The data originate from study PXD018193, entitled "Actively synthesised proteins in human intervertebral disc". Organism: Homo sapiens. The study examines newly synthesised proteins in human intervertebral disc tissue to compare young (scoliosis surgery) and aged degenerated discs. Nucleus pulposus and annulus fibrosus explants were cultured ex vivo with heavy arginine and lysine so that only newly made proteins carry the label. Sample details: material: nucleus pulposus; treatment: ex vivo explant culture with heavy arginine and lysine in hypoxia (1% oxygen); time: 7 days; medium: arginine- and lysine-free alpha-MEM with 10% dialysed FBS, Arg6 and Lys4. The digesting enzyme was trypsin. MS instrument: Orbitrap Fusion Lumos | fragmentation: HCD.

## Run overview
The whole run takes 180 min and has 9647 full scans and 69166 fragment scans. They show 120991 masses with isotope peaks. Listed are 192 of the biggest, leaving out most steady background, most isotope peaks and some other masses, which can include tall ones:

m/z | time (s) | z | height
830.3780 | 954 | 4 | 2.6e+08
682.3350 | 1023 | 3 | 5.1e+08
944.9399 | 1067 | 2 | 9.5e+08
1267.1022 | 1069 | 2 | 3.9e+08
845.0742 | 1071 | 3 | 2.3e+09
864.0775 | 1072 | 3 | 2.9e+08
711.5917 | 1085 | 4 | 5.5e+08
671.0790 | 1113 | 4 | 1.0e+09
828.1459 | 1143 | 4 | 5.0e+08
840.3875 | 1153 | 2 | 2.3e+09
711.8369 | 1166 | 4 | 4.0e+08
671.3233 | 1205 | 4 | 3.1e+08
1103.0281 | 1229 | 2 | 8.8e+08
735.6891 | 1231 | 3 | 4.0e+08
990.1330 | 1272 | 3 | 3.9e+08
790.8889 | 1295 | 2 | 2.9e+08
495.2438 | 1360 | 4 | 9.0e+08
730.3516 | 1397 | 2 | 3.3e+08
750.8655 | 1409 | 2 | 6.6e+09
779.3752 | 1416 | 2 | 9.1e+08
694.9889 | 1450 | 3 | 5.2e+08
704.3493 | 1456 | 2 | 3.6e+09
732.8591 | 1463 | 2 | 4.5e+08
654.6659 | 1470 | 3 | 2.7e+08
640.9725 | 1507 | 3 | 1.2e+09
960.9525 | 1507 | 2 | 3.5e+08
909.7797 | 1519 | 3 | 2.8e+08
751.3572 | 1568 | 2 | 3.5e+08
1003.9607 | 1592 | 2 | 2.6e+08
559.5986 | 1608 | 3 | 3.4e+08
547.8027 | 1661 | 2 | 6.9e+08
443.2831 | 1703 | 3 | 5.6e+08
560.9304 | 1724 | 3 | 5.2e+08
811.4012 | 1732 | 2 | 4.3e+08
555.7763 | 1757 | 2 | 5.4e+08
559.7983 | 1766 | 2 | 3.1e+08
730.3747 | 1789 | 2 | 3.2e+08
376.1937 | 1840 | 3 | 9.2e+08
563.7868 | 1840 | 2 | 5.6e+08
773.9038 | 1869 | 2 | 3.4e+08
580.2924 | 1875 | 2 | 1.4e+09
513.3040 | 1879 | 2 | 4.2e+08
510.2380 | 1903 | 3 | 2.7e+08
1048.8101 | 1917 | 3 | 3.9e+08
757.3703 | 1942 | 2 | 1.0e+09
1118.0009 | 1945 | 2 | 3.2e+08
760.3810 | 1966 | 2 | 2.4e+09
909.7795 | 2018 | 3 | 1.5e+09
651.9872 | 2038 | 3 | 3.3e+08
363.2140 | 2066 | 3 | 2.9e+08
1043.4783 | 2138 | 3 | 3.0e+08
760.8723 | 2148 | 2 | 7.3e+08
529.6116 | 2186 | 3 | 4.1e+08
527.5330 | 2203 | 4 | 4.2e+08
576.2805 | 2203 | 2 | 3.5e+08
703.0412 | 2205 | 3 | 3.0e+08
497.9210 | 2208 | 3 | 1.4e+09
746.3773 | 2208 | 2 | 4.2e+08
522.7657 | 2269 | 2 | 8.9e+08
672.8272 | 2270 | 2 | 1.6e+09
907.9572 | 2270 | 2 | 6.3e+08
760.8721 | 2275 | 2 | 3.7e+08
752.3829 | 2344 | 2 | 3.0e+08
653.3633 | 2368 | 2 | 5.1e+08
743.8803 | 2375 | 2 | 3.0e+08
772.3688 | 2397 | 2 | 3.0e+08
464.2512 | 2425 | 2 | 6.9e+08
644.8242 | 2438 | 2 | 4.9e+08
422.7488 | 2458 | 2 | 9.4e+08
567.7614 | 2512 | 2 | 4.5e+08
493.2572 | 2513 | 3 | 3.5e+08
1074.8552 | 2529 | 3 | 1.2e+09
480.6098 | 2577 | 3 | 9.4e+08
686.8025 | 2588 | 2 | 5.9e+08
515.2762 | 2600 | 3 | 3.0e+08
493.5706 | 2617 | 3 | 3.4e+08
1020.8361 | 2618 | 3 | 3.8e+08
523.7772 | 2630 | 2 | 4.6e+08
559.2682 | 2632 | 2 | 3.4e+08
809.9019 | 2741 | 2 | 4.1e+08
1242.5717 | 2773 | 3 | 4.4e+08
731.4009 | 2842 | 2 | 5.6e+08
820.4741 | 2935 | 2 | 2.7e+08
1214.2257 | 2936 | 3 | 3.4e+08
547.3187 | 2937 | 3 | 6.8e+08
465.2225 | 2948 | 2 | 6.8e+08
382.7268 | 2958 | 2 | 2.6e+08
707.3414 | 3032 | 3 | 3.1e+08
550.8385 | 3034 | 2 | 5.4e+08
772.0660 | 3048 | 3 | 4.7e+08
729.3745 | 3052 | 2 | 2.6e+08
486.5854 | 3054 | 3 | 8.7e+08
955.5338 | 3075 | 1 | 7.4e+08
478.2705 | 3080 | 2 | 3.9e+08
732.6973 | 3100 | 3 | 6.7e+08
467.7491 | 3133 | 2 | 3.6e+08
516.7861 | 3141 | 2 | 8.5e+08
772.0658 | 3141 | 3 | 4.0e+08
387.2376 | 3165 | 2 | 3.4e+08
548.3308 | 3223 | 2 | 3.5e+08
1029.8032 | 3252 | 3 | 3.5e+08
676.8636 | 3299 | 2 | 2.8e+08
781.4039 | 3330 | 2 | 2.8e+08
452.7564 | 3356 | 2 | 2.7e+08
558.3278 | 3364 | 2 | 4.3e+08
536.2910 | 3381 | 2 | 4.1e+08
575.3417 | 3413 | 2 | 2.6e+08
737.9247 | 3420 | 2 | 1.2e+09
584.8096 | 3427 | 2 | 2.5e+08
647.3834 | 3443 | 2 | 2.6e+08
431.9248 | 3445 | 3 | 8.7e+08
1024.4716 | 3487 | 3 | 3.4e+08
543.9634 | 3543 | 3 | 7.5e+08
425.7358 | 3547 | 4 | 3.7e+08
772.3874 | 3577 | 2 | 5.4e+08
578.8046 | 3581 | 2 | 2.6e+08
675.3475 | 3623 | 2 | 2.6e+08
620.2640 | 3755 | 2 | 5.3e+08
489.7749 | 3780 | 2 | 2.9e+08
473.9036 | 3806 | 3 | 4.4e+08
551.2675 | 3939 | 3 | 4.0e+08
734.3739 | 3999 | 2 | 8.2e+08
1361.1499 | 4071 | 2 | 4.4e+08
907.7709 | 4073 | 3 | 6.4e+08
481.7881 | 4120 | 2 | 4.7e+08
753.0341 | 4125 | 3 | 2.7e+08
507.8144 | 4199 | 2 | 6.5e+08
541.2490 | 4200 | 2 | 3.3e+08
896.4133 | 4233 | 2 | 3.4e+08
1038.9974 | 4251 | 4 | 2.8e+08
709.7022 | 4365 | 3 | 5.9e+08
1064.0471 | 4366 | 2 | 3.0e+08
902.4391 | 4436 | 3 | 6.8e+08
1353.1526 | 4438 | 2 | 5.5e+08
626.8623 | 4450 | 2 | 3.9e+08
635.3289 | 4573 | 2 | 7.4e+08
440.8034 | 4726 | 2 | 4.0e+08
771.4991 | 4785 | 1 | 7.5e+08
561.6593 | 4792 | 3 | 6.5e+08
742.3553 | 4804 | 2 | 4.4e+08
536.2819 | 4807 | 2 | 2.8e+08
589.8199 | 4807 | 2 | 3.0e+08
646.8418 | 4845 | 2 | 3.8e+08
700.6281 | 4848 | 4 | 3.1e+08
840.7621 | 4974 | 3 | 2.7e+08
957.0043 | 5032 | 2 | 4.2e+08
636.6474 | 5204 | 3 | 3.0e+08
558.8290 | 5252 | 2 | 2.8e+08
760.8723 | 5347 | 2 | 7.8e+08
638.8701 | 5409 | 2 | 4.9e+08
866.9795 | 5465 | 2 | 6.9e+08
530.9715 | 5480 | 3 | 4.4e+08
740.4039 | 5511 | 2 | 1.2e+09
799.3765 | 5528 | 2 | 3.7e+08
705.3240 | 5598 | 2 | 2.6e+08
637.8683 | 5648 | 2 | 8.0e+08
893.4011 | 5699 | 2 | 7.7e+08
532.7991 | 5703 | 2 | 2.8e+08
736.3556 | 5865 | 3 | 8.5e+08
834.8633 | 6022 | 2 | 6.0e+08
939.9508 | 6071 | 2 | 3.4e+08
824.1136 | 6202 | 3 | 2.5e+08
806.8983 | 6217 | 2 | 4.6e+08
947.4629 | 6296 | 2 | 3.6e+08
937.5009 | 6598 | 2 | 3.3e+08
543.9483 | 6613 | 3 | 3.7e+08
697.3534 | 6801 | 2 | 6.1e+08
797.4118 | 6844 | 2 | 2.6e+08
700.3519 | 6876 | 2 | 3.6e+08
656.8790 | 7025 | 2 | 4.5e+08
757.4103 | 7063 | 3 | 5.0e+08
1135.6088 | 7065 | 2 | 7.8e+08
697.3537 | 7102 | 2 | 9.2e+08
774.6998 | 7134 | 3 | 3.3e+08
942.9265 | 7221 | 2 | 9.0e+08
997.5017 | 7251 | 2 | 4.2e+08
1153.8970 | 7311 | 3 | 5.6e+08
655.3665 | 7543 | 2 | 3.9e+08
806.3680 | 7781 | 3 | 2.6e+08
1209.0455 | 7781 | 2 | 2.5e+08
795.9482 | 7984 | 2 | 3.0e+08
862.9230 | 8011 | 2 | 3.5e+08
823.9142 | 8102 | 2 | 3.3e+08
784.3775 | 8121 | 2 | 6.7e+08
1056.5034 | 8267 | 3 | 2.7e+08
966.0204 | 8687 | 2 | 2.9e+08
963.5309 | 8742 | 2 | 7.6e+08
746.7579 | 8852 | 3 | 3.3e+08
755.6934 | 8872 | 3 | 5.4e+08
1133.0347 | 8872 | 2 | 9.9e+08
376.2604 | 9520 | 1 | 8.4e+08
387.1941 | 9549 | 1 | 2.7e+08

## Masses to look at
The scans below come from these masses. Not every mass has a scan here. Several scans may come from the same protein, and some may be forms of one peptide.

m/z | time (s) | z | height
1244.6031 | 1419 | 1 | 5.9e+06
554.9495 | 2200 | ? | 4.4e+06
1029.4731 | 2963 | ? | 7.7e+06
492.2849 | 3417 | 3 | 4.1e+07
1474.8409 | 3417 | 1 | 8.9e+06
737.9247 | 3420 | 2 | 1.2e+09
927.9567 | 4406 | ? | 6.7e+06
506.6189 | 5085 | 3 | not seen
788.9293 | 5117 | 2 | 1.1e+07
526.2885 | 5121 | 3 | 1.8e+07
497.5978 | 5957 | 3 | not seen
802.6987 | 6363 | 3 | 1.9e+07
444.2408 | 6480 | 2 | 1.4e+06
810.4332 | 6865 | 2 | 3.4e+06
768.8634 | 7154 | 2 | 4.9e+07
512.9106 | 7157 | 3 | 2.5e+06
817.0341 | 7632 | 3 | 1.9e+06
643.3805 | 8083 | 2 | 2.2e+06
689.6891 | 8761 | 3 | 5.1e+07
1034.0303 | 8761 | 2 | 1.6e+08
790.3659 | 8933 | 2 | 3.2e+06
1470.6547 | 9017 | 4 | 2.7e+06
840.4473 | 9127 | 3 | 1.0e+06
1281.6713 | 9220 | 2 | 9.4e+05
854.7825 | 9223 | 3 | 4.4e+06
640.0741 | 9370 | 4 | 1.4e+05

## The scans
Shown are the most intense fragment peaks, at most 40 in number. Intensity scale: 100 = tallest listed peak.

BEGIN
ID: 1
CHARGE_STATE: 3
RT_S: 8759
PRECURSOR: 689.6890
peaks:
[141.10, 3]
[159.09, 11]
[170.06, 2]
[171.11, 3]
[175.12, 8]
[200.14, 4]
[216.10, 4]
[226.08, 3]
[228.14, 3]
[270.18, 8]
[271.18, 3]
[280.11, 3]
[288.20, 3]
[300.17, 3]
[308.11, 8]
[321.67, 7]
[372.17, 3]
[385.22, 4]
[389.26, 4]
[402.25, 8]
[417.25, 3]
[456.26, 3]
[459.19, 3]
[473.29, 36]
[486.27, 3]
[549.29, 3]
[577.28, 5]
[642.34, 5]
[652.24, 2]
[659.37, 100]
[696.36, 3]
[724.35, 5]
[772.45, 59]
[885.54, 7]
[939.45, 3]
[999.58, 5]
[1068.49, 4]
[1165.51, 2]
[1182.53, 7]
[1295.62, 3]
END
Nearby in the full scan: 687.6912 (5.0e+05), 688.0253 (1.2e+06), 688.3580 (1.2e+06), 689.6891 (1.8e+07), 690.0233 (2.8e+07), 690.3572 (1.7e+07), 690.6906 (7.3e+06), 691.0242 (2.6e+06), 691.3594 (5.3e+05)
Annotated peaks:
y1: 175.12
y2: 288.20
y3: 402.25
y4: 473.29
y5: 659.37
y6: 772.45
y7: 885.54
y8: 999.58
b2: 171.11
b3: 270.18
b4: 417.25
b5: 577.28
b6: 724.35
b8: 939.45
b9: 1068.49
b10: 1182.53
b11: 1295.62
y2-17: 271.18
y3-17: 385.22
y4-17: 456.26
y5-17: 642.34
y5-17^2: 321.67
b10-17: 1165.51
a4: 389.26
a5: 549.29
a6: 696.36
internal-NI-28: 200.14
internal-SQ: 216.10
internal-NI: 228.14
internal-FC[Carbamidomethyl]-28: 280.11
internal-IW: 300.17
internal-FC[Carbamidomethyl]: 308.11
internal-SQEN: 459.19
Imm-W: 159.09
Call: LGVFC[Carbamidomethyl]FSQENIIWANLR (prob. 0.99)

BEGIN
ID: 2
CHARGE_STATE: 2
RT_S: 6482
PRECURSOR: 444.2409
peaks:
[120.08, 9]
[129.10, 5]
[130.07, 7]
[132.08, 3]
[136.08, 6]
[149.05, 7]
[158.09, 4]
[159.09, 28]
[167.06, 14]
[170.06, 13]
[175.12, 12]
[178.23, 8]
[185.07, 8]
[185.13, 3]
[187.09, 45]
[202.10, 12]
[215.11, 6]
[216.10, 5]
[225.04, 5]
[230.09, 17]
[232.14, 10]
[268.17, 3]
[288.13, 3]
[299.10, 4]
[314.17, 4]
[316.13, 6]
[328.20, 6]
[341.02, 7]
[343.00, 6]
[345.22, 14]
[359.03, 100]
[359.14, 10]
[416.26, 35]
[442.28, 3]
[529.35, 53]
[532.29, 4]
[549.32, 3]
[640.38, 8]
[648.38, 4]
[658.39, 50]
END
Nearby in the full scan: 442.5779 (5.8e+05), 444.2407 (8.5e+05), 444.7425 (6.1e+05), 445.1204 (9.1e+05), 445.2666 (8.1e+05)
Annotated peaks:
y1: 175.12
y2: 232.14
y3: 345.22
y4: 416.26
y5: 529.35
y6: 658.39
b1: 230.09
b2: 359.14
y1-17: 158.09
y2-17: 215.11
y3-17: 328.20
y6-18: 640.38
a1: 202.10
internal-LA: 185.13
internal-ELA: 314.17
Imm-W: 159.09
Call: [Carbamyl]-WELALGR (prob. 0.90)

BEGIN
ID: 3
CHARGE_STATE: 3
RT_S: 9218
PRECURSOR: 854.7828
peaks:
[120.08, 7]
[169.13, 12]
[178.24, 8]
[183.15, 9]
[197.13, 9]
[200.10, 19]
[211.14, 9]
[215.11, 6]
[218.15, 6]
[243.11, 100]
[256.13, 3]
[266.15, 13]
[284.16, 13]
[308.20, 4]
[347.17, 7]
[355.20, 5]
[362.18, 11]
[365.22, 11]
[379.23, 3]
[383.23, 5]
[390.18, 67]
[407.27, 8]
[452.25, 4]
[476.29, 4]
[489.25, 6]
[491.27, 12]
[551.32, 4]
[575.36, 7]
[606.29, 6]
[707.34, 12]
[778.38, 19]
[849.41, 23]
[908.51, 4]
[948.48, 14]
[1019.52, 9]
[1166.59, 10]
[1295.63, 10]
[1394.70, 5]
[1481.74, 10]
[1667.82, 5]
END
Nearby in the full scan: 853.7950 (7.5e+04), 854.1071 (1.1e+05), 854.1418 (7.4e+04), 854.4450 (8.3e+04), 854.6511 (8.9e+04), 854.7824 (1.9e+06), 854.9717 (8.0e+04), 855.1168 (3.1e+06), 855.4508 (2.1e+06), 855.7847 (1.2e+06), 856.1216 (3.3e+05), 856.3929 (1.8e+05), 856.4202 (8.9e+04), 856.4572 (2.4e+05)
Annotated peaks:
y2: 218.15
y4: 491.27
y5: 606.29
y6: 707.34
y7: 778.38
y8: 849.41
y9: 948.48
y10: 1019.52
y11: 1166.59
y12: 1295.63
y13: 1394.70
y14: 1481.74
y16: 1667.82
b2: 243.11
b3: 390.18
b4: 489.25
a2: 215.11
a3: 362.18
internal-VP-28: 169.13
internal-PL-28: 183.15
internal-VP: 197.13
internal-PL: 211.14
internal-PVS-18: 266.15
internal-PVS: 284.16
internal-PLP: 308.20
internal-PVSV: 383.23
internal-VPLP: 407.27
Imm-F: 120.08
Call: [Carbamyl]-AQFVPLPVSVSVEFAVAATDC[Carbamidomethyl]IAK (prob. 0.85)

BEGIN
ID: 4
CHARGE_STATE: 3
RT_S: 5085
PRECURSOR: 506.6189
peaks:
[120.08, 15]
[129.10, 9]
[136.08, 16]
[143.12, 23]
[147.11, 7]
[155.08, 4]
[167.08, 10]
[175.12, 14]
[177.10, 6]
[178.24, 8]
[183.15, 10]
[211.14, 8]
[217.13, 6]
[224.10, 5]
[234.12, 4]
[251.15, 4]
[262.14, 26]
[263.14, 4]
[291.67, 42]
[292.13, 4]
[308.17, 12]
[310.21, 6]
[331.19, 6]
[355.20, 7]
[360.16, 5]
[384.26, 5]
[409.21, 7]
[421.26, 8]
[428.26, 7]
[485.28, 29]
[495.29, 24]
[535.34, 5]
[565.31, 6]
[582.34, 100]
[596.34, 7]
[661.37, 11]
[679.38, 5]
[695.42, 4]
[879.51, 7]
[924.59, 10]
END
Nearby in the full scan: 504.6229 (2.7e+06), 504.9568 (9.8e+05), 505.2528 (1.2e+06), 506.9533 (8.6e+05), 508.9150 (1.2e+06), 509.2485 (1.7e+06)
Annotated peaks:
y1: 175.12
y4: 428.26
y5: 485.28
y6: 582.34
y6^2: 291.67
y7: 695.42
y9: 879.51
b3: 355.20
y6-17: 565.31
b2-18: 224.10
internal-PG: 155.08
internal-PI-28: 183.15
internal-PI: 211.14
internal-PIV: 310.21
internal-PIVGQ: 495.29
Call: [Carbamyl]-TPIVGQPSIPGGPVR (prob. 0.90)

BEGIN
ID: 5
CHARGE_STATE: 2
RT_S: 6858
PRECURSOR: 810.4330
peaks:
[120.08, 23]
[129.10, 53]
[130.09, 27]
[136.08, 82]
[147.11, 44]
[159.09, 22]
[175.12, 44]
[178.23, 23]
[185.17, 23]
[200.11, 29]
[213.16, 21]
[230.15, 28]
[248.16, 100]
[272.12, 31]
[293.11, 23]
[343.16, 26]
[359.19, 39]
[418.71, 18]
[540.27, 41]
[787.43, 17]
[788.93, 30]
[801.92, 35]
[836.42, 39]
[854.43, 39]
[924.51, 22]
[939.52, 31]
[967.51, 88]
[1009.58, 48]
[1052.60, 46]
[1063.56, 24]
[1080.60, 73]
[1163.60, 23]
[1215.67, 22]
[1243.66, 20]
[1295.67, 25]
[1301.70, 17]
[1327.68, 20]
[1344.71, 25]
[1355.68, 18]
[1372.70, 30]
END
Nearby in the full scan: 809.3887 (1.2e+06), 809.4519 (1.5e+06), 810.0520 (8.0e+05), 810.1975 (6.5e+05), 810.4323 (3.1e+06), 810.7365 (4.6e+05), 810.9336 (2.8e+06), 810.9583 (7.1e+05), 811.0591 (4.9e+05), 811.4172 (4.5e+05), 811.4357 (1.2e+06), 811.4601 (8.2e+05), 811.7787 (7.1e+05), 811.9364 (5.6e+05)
Annotated peaks:
y1: 147.11
y2: 248.16
y4: 540.27
y8: 924.51
b1: 200.11
b7: 854.43
b8: 967.51
b9: 1080.60
b10: 1243.66
b11: 1372.70
y1-18: 129.10
y1-17: 130.09
y2-18: 230.15
y3-18: 359.19
b7-18: 836.42
b7-18^2: 418.71
b9-17: 1063.56
b11-17: 1355.68
a8: 939.52
a9: 1052.60
a10: 1215.67
a11: 1344.71
p-17^2: 801.92
internal-YE: 293.11
Imm-Y: 136.08
Imm-W: 159.09
Call: [Carbamyl]-RPWNVASLIYETK (prob. 0.80)

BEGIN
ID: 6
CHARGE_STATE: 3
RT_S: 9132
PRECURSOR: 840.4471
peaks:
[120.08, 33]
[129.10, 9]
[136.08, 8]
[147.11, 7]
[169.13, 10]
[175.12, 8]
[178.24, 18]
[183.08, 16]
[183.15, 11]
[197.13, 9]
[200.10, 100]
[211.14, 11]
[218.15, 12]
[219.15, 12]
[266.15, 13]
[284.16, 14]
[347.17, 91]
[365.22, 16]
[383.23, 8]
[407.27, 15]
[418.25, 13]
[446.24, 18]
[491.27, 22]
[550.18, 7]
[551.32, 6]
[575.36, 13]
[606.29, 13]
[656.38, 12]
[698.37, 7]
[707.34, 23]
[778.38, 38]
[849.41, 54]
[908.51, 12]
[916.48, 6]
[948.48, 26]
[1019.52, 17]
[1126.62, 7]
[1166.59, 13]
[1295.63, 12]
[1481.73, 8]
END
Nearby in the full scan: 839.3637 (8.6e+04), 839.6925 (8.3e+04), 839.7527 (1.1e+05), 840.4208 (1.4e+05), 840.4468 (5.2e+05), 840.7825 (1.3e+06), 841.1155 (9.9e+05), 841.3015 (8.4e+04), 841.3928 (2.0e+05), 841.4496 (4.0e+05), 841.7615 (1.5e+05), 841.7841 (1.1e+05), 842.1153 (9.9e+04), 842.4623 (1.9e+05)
Against scan 3, this peptide measures about 43.01 Da lighter. The peaks in common include scan 3's y6, y7, y8, y9, y10, y11, y12 and y14. Shifted by that mass: scan 3's b2 to 200.10, b3 to 347.17, b4 to 446.24.
Annotated peaks:
y1: 147.11
y2: 218.15
y4: 491.27
y5: 606.29
y6: 707.34
y7: 778.38
y8: 849.41
y9: 948.48
y10: 1019.52
y11: 1166.59
y12: 1295.63
y14: 1481.73
b2: 200.10
b3: 347.17
b4: 446.24
b6: 656.38
y1-18: 129.10
b2-17: 183.08
a4: 418.25
internal-VP-28: 169.13
internal-PL-28: 183.15
internal-VP: 197.13
internal-PL: 211.14
internal-PVS-18: 266.15
internal-PVS: 284.16
internal-PVSV: 383.23
internal-VPLP: 407.27
Imm-F: 120.08
Call: AQFVPLPVSVSVEFAVAATDC[Carbamidomethyl]IAK (prob. 0.99)

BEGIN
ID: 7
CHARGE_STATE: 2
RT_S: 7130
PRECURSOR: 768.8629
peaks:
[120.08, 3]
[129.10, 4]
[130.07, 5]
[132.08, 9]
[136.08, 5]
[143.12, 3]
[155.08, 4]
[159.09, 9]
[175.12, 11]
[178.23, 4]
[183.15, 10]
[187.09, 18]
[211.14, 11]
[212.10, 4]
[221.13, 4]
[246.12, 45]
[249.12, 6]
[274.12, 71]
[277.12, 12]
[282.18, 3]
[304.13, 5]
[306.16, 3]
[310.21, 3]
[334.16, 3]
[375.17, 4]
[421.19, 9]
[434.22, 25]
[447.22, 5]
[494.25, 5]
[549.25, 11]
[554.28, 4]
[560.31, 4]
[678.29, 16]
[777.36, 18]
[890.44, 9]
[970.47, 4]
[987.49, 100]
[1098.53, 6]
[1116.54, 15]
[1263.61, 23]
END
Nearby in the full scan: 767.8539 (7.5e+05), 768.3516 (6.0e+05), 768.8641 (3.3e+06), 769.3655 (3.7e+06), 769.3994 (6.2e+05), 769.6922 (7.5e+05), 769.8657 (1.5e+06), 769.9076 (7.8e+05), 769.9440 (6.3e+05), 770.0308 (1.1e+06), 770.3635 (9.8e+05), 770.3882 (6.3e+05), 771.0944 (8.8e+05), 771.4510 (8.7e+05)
Annotated peaks:
y1: 175.12
y3: 434.22
y4: 549.25
y5: 678.29
y6: 777.36
y7: 890.44
y8: 987.49
y8^2: 494.25
y9: 1116.54
y10: 1263.61
b2: 274.12
b3: 421.19
y9-18: 1098.53
b8-18: 970.47
a2: 246.12
internal-PL-28: 183.15
internal-PL: 211.14
internal-FE-28: 249.12
internal-FE: 277.12
internal-WF-28: 306.16
internal-PLV: 310.21
internal-WF: 334.16
internal-PLVED: 554.28
Imm-F: 120.08
Imm-W: 159.09
Call: SWFEPLVEDMQR (prob. 0.99)

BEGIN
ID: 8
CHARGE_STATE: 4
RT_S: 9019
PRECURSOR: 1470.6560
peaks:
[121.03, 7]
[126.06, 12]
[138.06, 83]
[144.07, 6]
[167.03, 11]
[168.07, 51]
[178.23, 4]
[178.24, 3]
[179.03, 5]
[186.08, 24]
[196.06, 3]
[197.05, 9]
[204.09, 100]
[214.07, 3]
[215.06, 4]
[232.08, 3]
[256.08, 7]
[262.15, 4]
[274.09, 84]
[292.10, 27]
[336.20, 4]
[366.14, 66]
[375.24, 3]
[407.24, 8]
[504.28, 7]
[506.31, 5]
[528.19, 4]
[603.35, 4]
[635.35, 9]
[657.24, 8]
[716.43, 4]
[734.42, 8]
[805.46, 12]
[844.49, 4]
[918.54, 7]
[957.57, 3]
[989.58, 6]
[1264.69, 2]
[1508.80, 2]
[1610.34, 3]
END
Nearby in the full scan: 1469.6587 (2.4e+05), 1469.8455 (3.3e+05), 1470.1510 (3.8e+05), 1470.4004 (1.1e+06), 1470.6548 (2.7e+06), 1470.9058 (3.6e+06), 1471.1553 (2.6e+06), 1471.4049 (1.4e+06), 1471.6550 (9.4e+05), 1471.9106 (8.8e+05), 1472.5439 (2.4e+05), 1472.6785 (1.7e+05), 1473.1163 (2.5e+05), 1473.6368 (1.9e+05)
Annotated peaks:
y2: 262.15
y3: 375.24
y4: 504.28
y5: 603.35
y6: 716.43
y7: 844.49
y8: 957.57
y11: 1264.69
b3: 336.20
b4: 407.24
b5: 506.31
b6: 635.35
b7: 734.42
b8: 805.46
b9: 918.54
b10: 989.58
HexNAc fragment: 138.06
HexNAc fragment: 144.07
HexNAc-2H2O: 168.07
HexNAc-H2O: 186.08
HexNAc: 204.09
NeuAc-H2O: 274.09
NeuAc: 292.10
HexHexNAc: 366.14
Hex2HexNAc: 528.19
HexHexNAcNeuAc: 657.24
Y0^2: 1508.80
Y1^2: 1610.34
Call: VVHAVEVALATFNAESN[Glycan:HexNAc5Hex6NeuAc3]GSYLQLVEISR with an M+2 precursor (prob. 0.90)

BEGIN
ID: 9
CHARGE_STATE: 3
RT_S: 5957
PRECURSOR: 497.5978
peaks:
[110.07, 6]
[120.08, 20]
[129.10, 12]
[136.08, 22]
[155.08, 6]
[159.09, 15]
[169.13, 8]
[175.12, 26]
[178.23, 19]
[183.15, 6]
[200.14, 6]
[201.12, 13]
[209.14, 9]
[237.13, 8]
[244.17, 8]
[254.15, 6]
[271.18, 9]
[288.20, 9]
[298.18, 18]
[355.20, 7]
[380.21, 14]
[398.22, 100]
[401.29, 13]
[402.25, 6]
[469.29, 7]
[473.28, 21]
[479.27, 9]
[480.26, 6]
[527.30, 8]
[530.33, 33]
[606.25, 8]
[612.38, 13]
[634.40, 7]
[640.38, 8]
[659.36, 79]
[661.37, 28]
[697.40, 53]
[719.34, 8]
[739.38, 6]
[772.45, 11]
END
Against scan 1, this peptide measures about 576.27 Da lighter. Shared peaks include scan 1's y1, y2, y3, y4, y5 and y6. Shifted by that mass: that scan's b10 to 606.25 (b5 here), b11 to 719.34 (b6 here).
Annotated peaks:
y1: 175.12
y2: 288.20
y3: 402.25
y4: 473.28
y5: 659.36
y6: 772.45
b5: 606.25
b6: 719.34
y2-17: 271.18
internal-NIIW: 527.30
Imm-F: 120.08
Imm-W: 159.09
Call: FSQENIIWANLR (prob. 0.99)

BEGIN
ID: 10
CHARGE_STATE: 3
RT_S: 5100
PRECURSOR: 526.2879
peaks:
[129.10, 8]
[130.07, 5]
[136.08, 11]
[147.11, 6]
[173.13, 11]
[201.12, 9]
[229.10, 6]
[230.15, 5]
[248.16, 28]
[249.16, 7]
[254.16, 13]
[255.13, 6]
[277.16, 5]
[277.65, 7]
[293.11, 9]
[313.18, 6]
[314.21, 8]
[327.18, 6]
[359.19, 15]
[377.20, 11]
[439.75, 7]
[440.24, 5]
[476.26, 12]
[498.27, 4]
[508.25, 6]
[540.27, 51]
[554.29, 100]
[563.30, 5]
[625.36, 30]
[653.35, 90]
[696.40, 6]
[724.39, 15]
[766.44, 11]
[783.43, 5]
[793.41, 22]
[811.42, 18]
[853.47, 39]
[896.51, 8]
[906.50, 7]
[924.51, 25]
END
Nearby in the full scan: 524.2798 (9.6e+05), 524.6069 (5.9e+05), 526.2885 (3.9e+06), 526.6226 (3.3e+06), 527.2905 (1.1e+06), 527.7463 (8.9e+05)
Annotated peaks:
y1: 147.11
y2: 248.16
y3: 377.20
y4: 540.27
y6: 766.44
y7: 853.47
b2: 254.16
b3: 440.24
b4: 554.29
b4^2: 277.65
b5: 653.35
b5^2: 327.18
b6: 724.39
b7: 811.42
b8: 924.51
y1-18: 129.10
y2-18: 230.15
y3-18: 359.19
b7-18: 793.41
b8-18: 906.50
a5: 625.36
a6: 696.40
a7: 783.43
a8: 896.51
internal-SL-28: 173.13
internal-SL: 201.12
internal-IY-28: 249.16
internal-IY: 277.16
internal-YE: 293.11
internal-SLI: 314.21
Imm-Y: 136.08
Call: RPWNVASLIYETK (prob. 0.99)

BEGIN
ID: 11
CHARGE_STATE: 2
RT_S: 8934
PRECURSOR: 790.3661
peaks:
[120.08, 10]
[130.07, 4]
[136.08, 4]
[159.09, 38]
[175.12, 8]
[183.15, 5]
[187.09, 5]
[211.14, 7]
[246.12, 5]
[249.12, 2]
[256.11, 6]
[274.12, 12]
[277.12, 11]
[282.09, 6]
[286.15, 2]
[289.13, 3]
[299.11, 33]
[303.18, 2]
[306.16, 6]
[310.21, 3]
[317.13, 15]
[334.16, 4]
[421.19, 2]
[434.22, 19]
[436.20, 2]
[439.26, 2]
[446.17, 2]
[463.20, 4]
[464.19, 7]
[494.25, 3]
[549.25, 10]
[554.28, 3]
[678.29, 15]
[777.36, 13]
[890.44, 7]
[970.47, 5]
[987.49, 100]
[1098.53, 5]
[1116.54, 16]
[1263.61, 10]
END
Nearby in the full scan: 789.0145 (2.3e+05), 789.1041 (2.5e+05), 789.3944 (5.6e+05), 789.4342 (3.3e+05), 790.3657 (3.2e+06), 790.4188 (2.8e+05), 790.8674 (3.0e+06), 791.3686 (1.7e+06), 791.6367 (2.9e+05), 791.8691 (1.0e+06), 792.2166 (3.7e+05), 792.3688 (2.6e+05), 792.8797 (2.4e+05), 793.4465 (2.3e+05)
Against scan 7, the neutral mass is about 43.01 Da heavier. Shared peaks include that scan's y4, y5, y6, y7, y8, y8^2, y9 and y10. Shifted by that mass: scan 7's b2 to 317.13, b3 to 464.19.
Annotated peaks:
y1: 175.12
y2: 303.18
y3: 434.22
y4: 549.25
y5: 678.29
y6: 777.36
y7: 890.44
y8: 987.49
y8^2: 494.25
y9: 1116.54
y10: 1263.61
b2: 317.13
b3: 464.19
y2-17: 286.15
y8-17: 970.47
y9-18: 1098.53
b2-18: 299.11
a2: 289.13
a3: 436.20
internal-PL-28: 183.15
internal-PL: 211.14
internal-FE-28: 249.12
internal-FE: 277.12
internal-WF-28: 306.16
internal-PLV: 310.21
internal-WF: 334.16
internal-EPLV: 439.26
internal-WFE: 463.20
internal-PLVED: 554.28
Imm-F: 120.08
Imm-W: 159.09
Call: [Carbamyl]-SWFEPLVEDMQR (prob. 0.90)

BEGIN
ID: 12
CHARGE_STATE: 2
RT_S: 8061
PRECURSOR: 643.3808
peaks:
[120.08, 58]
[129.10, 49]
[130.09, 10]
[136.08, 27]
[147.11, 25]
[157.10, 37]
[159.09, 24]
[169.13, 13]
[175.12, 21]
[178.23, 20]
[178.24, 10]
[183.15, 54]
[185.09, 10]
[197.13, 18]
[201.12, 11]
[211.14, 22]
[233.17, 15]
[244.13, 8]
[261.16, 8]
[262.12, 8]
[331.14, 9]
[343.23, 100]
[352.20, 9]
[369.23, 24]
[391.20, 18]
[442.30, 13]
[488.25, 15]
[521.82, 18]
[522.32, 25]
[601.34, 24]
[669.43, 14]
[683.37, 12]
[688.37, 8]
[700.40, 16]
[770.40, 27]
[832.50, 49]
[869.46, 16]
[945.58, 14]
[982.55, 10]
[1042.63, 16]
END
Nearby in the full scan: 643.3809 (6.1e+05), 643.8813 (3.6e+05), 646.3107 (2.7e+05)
Annotated peaks:
y1: 147.11
y3: 343.23
y4: 442.30
y6: 669.43
y7: 832.50
y8: 945.58
y9: 1042.63
y9^2: 521.82
b1: 157.10
b2: 244.13
y1-17: 130.09
a1: 129.10
internal-VP-28: 169.13
internal-PI-28: 183.15
internal-SP: 185.09
internal-VP: 197.13
internal-PI: 211.14
internal-IYN: 391.20
internal-PIYN: 488.25
internal-PIYNL: 601.34
internal-PIYNLV: 700.40
Imm-Y: 136.08
Call: [Carbamyl]-LSPIYNLVPVK (prob. 0.85)

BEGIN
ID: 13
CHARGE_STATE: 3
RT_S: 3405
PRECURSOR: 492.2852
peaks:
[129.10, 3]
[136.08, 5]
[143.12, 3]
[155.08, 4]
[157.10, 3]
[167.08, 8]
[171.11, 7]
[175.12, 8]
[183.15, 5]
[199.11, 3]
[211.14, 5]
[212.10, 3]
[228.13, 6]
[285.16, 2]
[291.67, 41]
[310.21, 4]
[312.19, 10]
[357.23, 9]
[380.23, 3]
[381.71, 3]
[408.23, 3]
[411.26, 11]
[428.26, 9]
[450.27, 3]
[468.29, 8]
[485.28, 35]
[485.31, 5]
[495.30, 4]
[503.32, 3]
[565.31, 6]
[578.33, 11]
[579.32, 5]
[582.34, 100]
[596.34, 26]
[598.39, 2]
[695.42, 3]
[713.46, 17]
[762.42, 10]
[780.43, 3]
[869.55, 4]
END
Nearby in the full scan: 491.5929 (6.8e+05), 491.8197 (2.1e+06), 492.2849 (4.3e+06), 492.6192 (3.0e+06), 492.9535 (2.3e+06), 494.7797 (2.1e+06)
Relative to scan 4, the neutral mass is about 43.00 Da lighter. Shared peaks include scan 4's y1, y4, y5, y6, y6^2 and y7. Moved by the same mass: that scan's b3 to 312.19.
Annotated peaks:
y1: 175.12
y4: 428.26
y5: 485.28
y6: 582.34
y6^2: 291.67
y7: 695.42
b2: 199.11
b3: 312.19
b4: 411.26
b5: 468.29
b6: 596.34
b8: 780.43
y6-17: 565.31
b5-18: 450.27
b6-18: 578.33
b6-17: 579.32
b8-18: 762.42
a2: 171.11
internal-VG-28: 129.10
internal-PG: 155.08
internal-VG: 157.10
internal-PI-28: 183.15
internal-PI: 211.14
internal-PGG: 212.10
internal-VGQ: 285.16
internal-PIV: 310.21
internal-PGGPV: 408.23
internal-PIVGQ: 495.30
Call: TPIVGQPSIPGGPVR (prob. 0.99)

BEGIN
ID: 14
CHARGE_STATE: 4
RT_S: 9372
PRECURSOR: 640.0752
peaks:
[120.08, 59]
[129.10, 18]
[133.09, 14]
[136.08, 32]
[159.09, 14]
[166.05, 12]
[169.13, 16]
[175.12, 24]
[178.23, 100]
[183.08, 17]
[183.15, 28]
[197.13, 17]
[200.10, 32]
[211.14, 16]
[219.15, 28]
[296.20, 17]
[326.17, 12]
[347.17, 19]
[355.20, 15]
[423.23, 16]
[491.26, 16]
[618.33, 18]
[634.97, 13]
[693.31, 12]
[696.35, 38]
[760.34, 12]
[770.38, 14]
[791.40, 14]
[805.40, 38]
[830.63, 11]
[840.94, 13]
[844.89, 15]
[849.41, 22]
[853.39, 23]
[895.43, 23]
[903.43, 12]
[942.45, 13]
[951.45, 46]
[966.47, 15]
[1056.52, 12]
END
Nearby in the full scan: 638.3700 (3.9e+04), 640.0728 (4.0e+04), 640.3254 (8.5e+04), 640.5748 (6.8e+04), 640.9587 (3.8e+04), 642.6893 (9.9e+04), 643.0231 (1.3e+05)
Annotated peaks:
y4: 491.26
y8: 849.41
y14^2: 760.34
y16^2: 853.39
y18^2: 951.45
y20^2: 1056.52
b2: 200.10
b3: 347.17
y1-18: 129.10
y16-17^2: 844.89
y18-18^2: 942.45
b2-17: 183.08
Imm-F: 120.08
Call: AQFVPLPVSVSVEFAVAATDC[Carbamidomethyl]IAK with a potassium ion in place of a proton (+37.956 Da) (unlocalised) (prob. 0.40)

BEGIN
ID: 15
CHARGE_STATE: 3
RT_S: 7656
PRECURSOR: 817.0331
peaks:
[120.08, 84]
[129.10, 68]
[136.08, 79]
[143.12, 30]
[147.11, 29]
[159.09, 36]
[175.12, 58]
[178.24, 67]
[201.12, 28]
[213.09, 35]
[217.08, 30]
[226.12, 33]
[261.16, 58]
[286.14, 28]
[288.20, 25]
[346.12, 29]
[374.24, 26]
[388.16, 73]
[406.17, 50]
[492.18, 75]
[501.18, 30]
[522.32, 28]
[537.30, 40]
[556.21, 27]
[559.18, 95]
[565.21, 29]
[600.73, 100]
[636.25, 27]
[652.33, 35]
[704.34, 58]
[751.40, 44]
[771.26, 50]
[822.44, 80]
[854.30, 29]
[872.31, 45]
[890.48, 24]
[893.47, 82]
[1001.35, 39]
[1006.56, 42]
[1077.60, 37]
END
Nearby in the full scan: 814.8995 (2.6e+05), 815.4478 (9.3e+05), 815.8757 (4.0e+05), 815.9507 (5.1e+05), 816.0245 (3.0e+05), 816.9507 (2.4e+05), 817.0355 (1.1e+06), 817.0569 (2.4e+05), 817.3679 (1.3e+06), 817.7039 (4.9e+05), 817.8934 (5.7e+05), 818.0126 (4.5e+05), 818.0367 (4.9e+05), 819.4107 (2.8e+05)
Annotated peaks:
y1: 147.11
y2: 261.16
y3: 374.24
y4: 537.30
y5: 652.33
y6: 751.40
y7: 822.44
y8: 893.47
y9: 1006.56
y10: 1077.60
b4: 501.18
y1-18: 129.10
internal-AVD: 286.14
internal-DTE: 346.12
internal-PAC[Carbamidomethyl]DD: 559.18
Imm-Y: 136.08
Call: [Carbamyl]-EPAC[Carbamidomethyl]DDPDTEQAALAAVDYINK (prob. 0.75)

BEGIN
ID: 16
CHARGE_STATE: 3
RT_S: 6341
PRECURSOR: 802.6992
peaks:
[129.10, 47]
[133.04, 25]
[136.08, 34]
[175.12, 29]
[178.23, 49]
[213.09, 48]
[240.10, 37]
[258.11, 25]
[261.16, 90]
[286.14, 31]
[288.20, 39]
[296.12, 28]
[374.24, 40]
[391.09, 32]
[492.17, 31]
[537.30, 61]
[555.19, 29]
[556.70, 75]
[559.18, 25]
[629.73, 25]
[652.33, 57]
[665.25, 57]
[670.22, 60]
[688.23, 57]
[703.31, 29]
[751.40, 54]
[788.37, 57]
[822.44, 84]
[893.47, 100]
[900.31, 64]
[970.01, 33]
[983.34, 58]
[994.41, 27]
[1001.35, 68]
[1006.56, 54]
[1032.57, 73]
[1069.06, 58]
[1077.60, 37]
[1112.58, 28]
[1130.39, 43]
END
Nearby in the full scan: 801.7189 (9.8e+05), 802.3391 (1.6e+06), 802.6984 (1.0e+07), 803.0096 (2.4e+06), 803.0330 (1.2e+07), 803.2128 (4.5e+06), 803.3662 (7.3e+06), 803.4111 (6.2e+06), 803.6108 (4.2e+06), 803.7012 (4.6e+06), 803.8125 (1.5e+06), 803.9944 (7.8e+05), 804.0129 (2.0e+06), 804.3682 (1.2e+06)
Annotated peaks:
y2: 261.16
y3: 374.24
y4: 537.30
y5: 652.33
y6: 751.40
y7: 822.44
y8: 893.47
y9: 1006.56
y10: 1077.60
b6: 688.23
b8: 900.31
b9: 1001.35
b10: 1130.39
y1-18: 129.10
b5-18: 555.19
b6-18: 670.22
b9-18: 983.34
internal-DP: 213.09
internal-EQ-18: 240.10
internal-EQ: 258.11
internal-AVD: 286.14
internal-C[Carbamidomethyl]DD: 391.09
internal-PAC[Carbamidomethyl]DD: 559.18
Imm-C(cam): 133.04
Imm-Y: 136.08
Call: EPAC[Carbamidomethyl]DDPDTEQAALAAVDYINK (prob. 0.90); or PEAC[Carbamidomethyl]DDPDTEQAALAAVDYINK (prob. 0.05)
The peaks leave doubt about the order of one residue pair.

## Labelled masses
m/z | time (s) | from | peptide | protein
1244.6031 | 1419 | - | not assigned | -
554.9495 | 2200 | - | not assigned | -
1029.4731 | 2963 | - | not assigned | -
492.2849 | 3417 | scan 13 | TPIVGQPSIPGGPVR | AHSG of Bos taurus, a contaminant
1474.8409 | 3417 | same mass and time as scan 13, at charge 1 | TPIVGQPSIPGGPVR | AHSG of Bos taurus, a contaminant
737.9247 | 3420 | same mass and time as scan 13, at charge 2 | TPIVGQPSIPGGPVR | AHSG of Bos taurus, a contaminant
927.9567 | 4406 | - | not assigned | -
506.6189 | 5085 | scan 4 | [Carbamyl]-TPIVGQPSIPGGPVR | AHSG of Bos taurus, a contaminant
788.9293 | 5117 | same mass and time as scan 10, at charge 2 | RPWNVASLIYETK | C9
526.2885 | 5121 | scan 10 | RPWNVASLIYETK | C9
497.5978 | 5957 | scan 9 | FSQENIIWANLR | COMP
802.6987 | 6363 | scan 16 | EPAC[Carbamidomethyl]DDPDTEQAALAAVDYINK | AHSG of Bos taurus, a contaminant
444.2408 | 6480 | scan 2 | [Carbamyl]-WELALGR | APOE
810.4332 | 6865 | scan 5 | [Carbamyl]-RPWNVASLIYETK (uncertain) | C9, if the peptide is right
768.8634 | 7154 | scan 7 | SWFEPLVEDMQR | APOE
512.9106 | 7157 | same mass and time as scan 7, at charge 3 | SWFEPLVEDMQR | APOE
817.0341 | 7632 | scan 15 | [Carbamyl]-EPAC[Carbamidomethyl]DDPDTEQAALAAVDYINK (uncertain) | AHSG of Bos taurus, a contaminant, if the peptide is right
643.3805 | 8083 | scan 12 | [Carbamyl]-LSPIYNLVPVK | C9
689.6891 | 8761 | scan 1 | LGVFC[Carbamidomethyl]FSQENIIWANLR | COMP
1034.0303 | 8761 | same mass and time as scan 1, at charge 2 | LGVFC[Carbamidomethyl]FSQENIIWANLR | COMP
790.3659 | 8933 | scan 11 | [Carbamyl]-SWFEPLVEDMQR | APOE
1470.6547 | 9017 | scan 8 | VVHAVEVALATFNAESN[Glycan:HexNAc5Hex6NeuAc3]GSYLQLVEISR with an M+2 precursor | AHSG of Bos taurus, a contaminant
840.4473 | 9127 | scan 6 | AQFVPLPVSVSVEFAVAATDC[Carbamidomethyl]IAK | AHSG of Bos taurus, a contaminant
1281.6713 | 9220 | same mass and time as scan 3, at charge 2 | [Carbamyl]-AQFVPLPVSVSVEFAVAATDC[Carbamidomethyl]IAK | AHSG of Bos taurus, a contaminant
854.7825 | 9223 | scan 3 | [Carbamyl]-AQFVPLPVSVSVEFAVAATDC[Carbamidomethyl]IAK | AHSG of Bos taurus, a contaminant
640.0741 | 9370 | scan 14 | AQFVPLPVSVSVEFAVAATDC[Carbamidomethyl]IAK, carrying a potassium ion in place of a proton (+37.956 Da) at an undetermined site (only a guess) | AHSG of Bos taurus, a contaminant, if the peptide is right

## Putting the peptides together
- Scans 1 and 9: 2 peptides of Cartilage oligomeric matrix protein (COMP, P49747). These scans cover residues 722-738 of its 757 residues.
- Scans 2, 7 and 11: 2 peptides of Apolipoprotein E (APOE, P02649). These scans cover residues 44-50 and 281-292 of its 317 residues.
- Scans 3, 4, 6, 8, 13 and 16: 4 peptides of Alpha-2-HS-glycoprotein (AHSG, P12763, Bos taurus), a common contaminant. These scans cover residues 29-50, 160-211 and 334-348 of its 359 residues. Scans 14 and 15 may belong here too.
- Scans 10 and 12: 2 peptides of Complement component C9 (C9, P02748). These scans cover residues 195-207 and 473-483 of its 559 residues. Scan 5 may belong here too.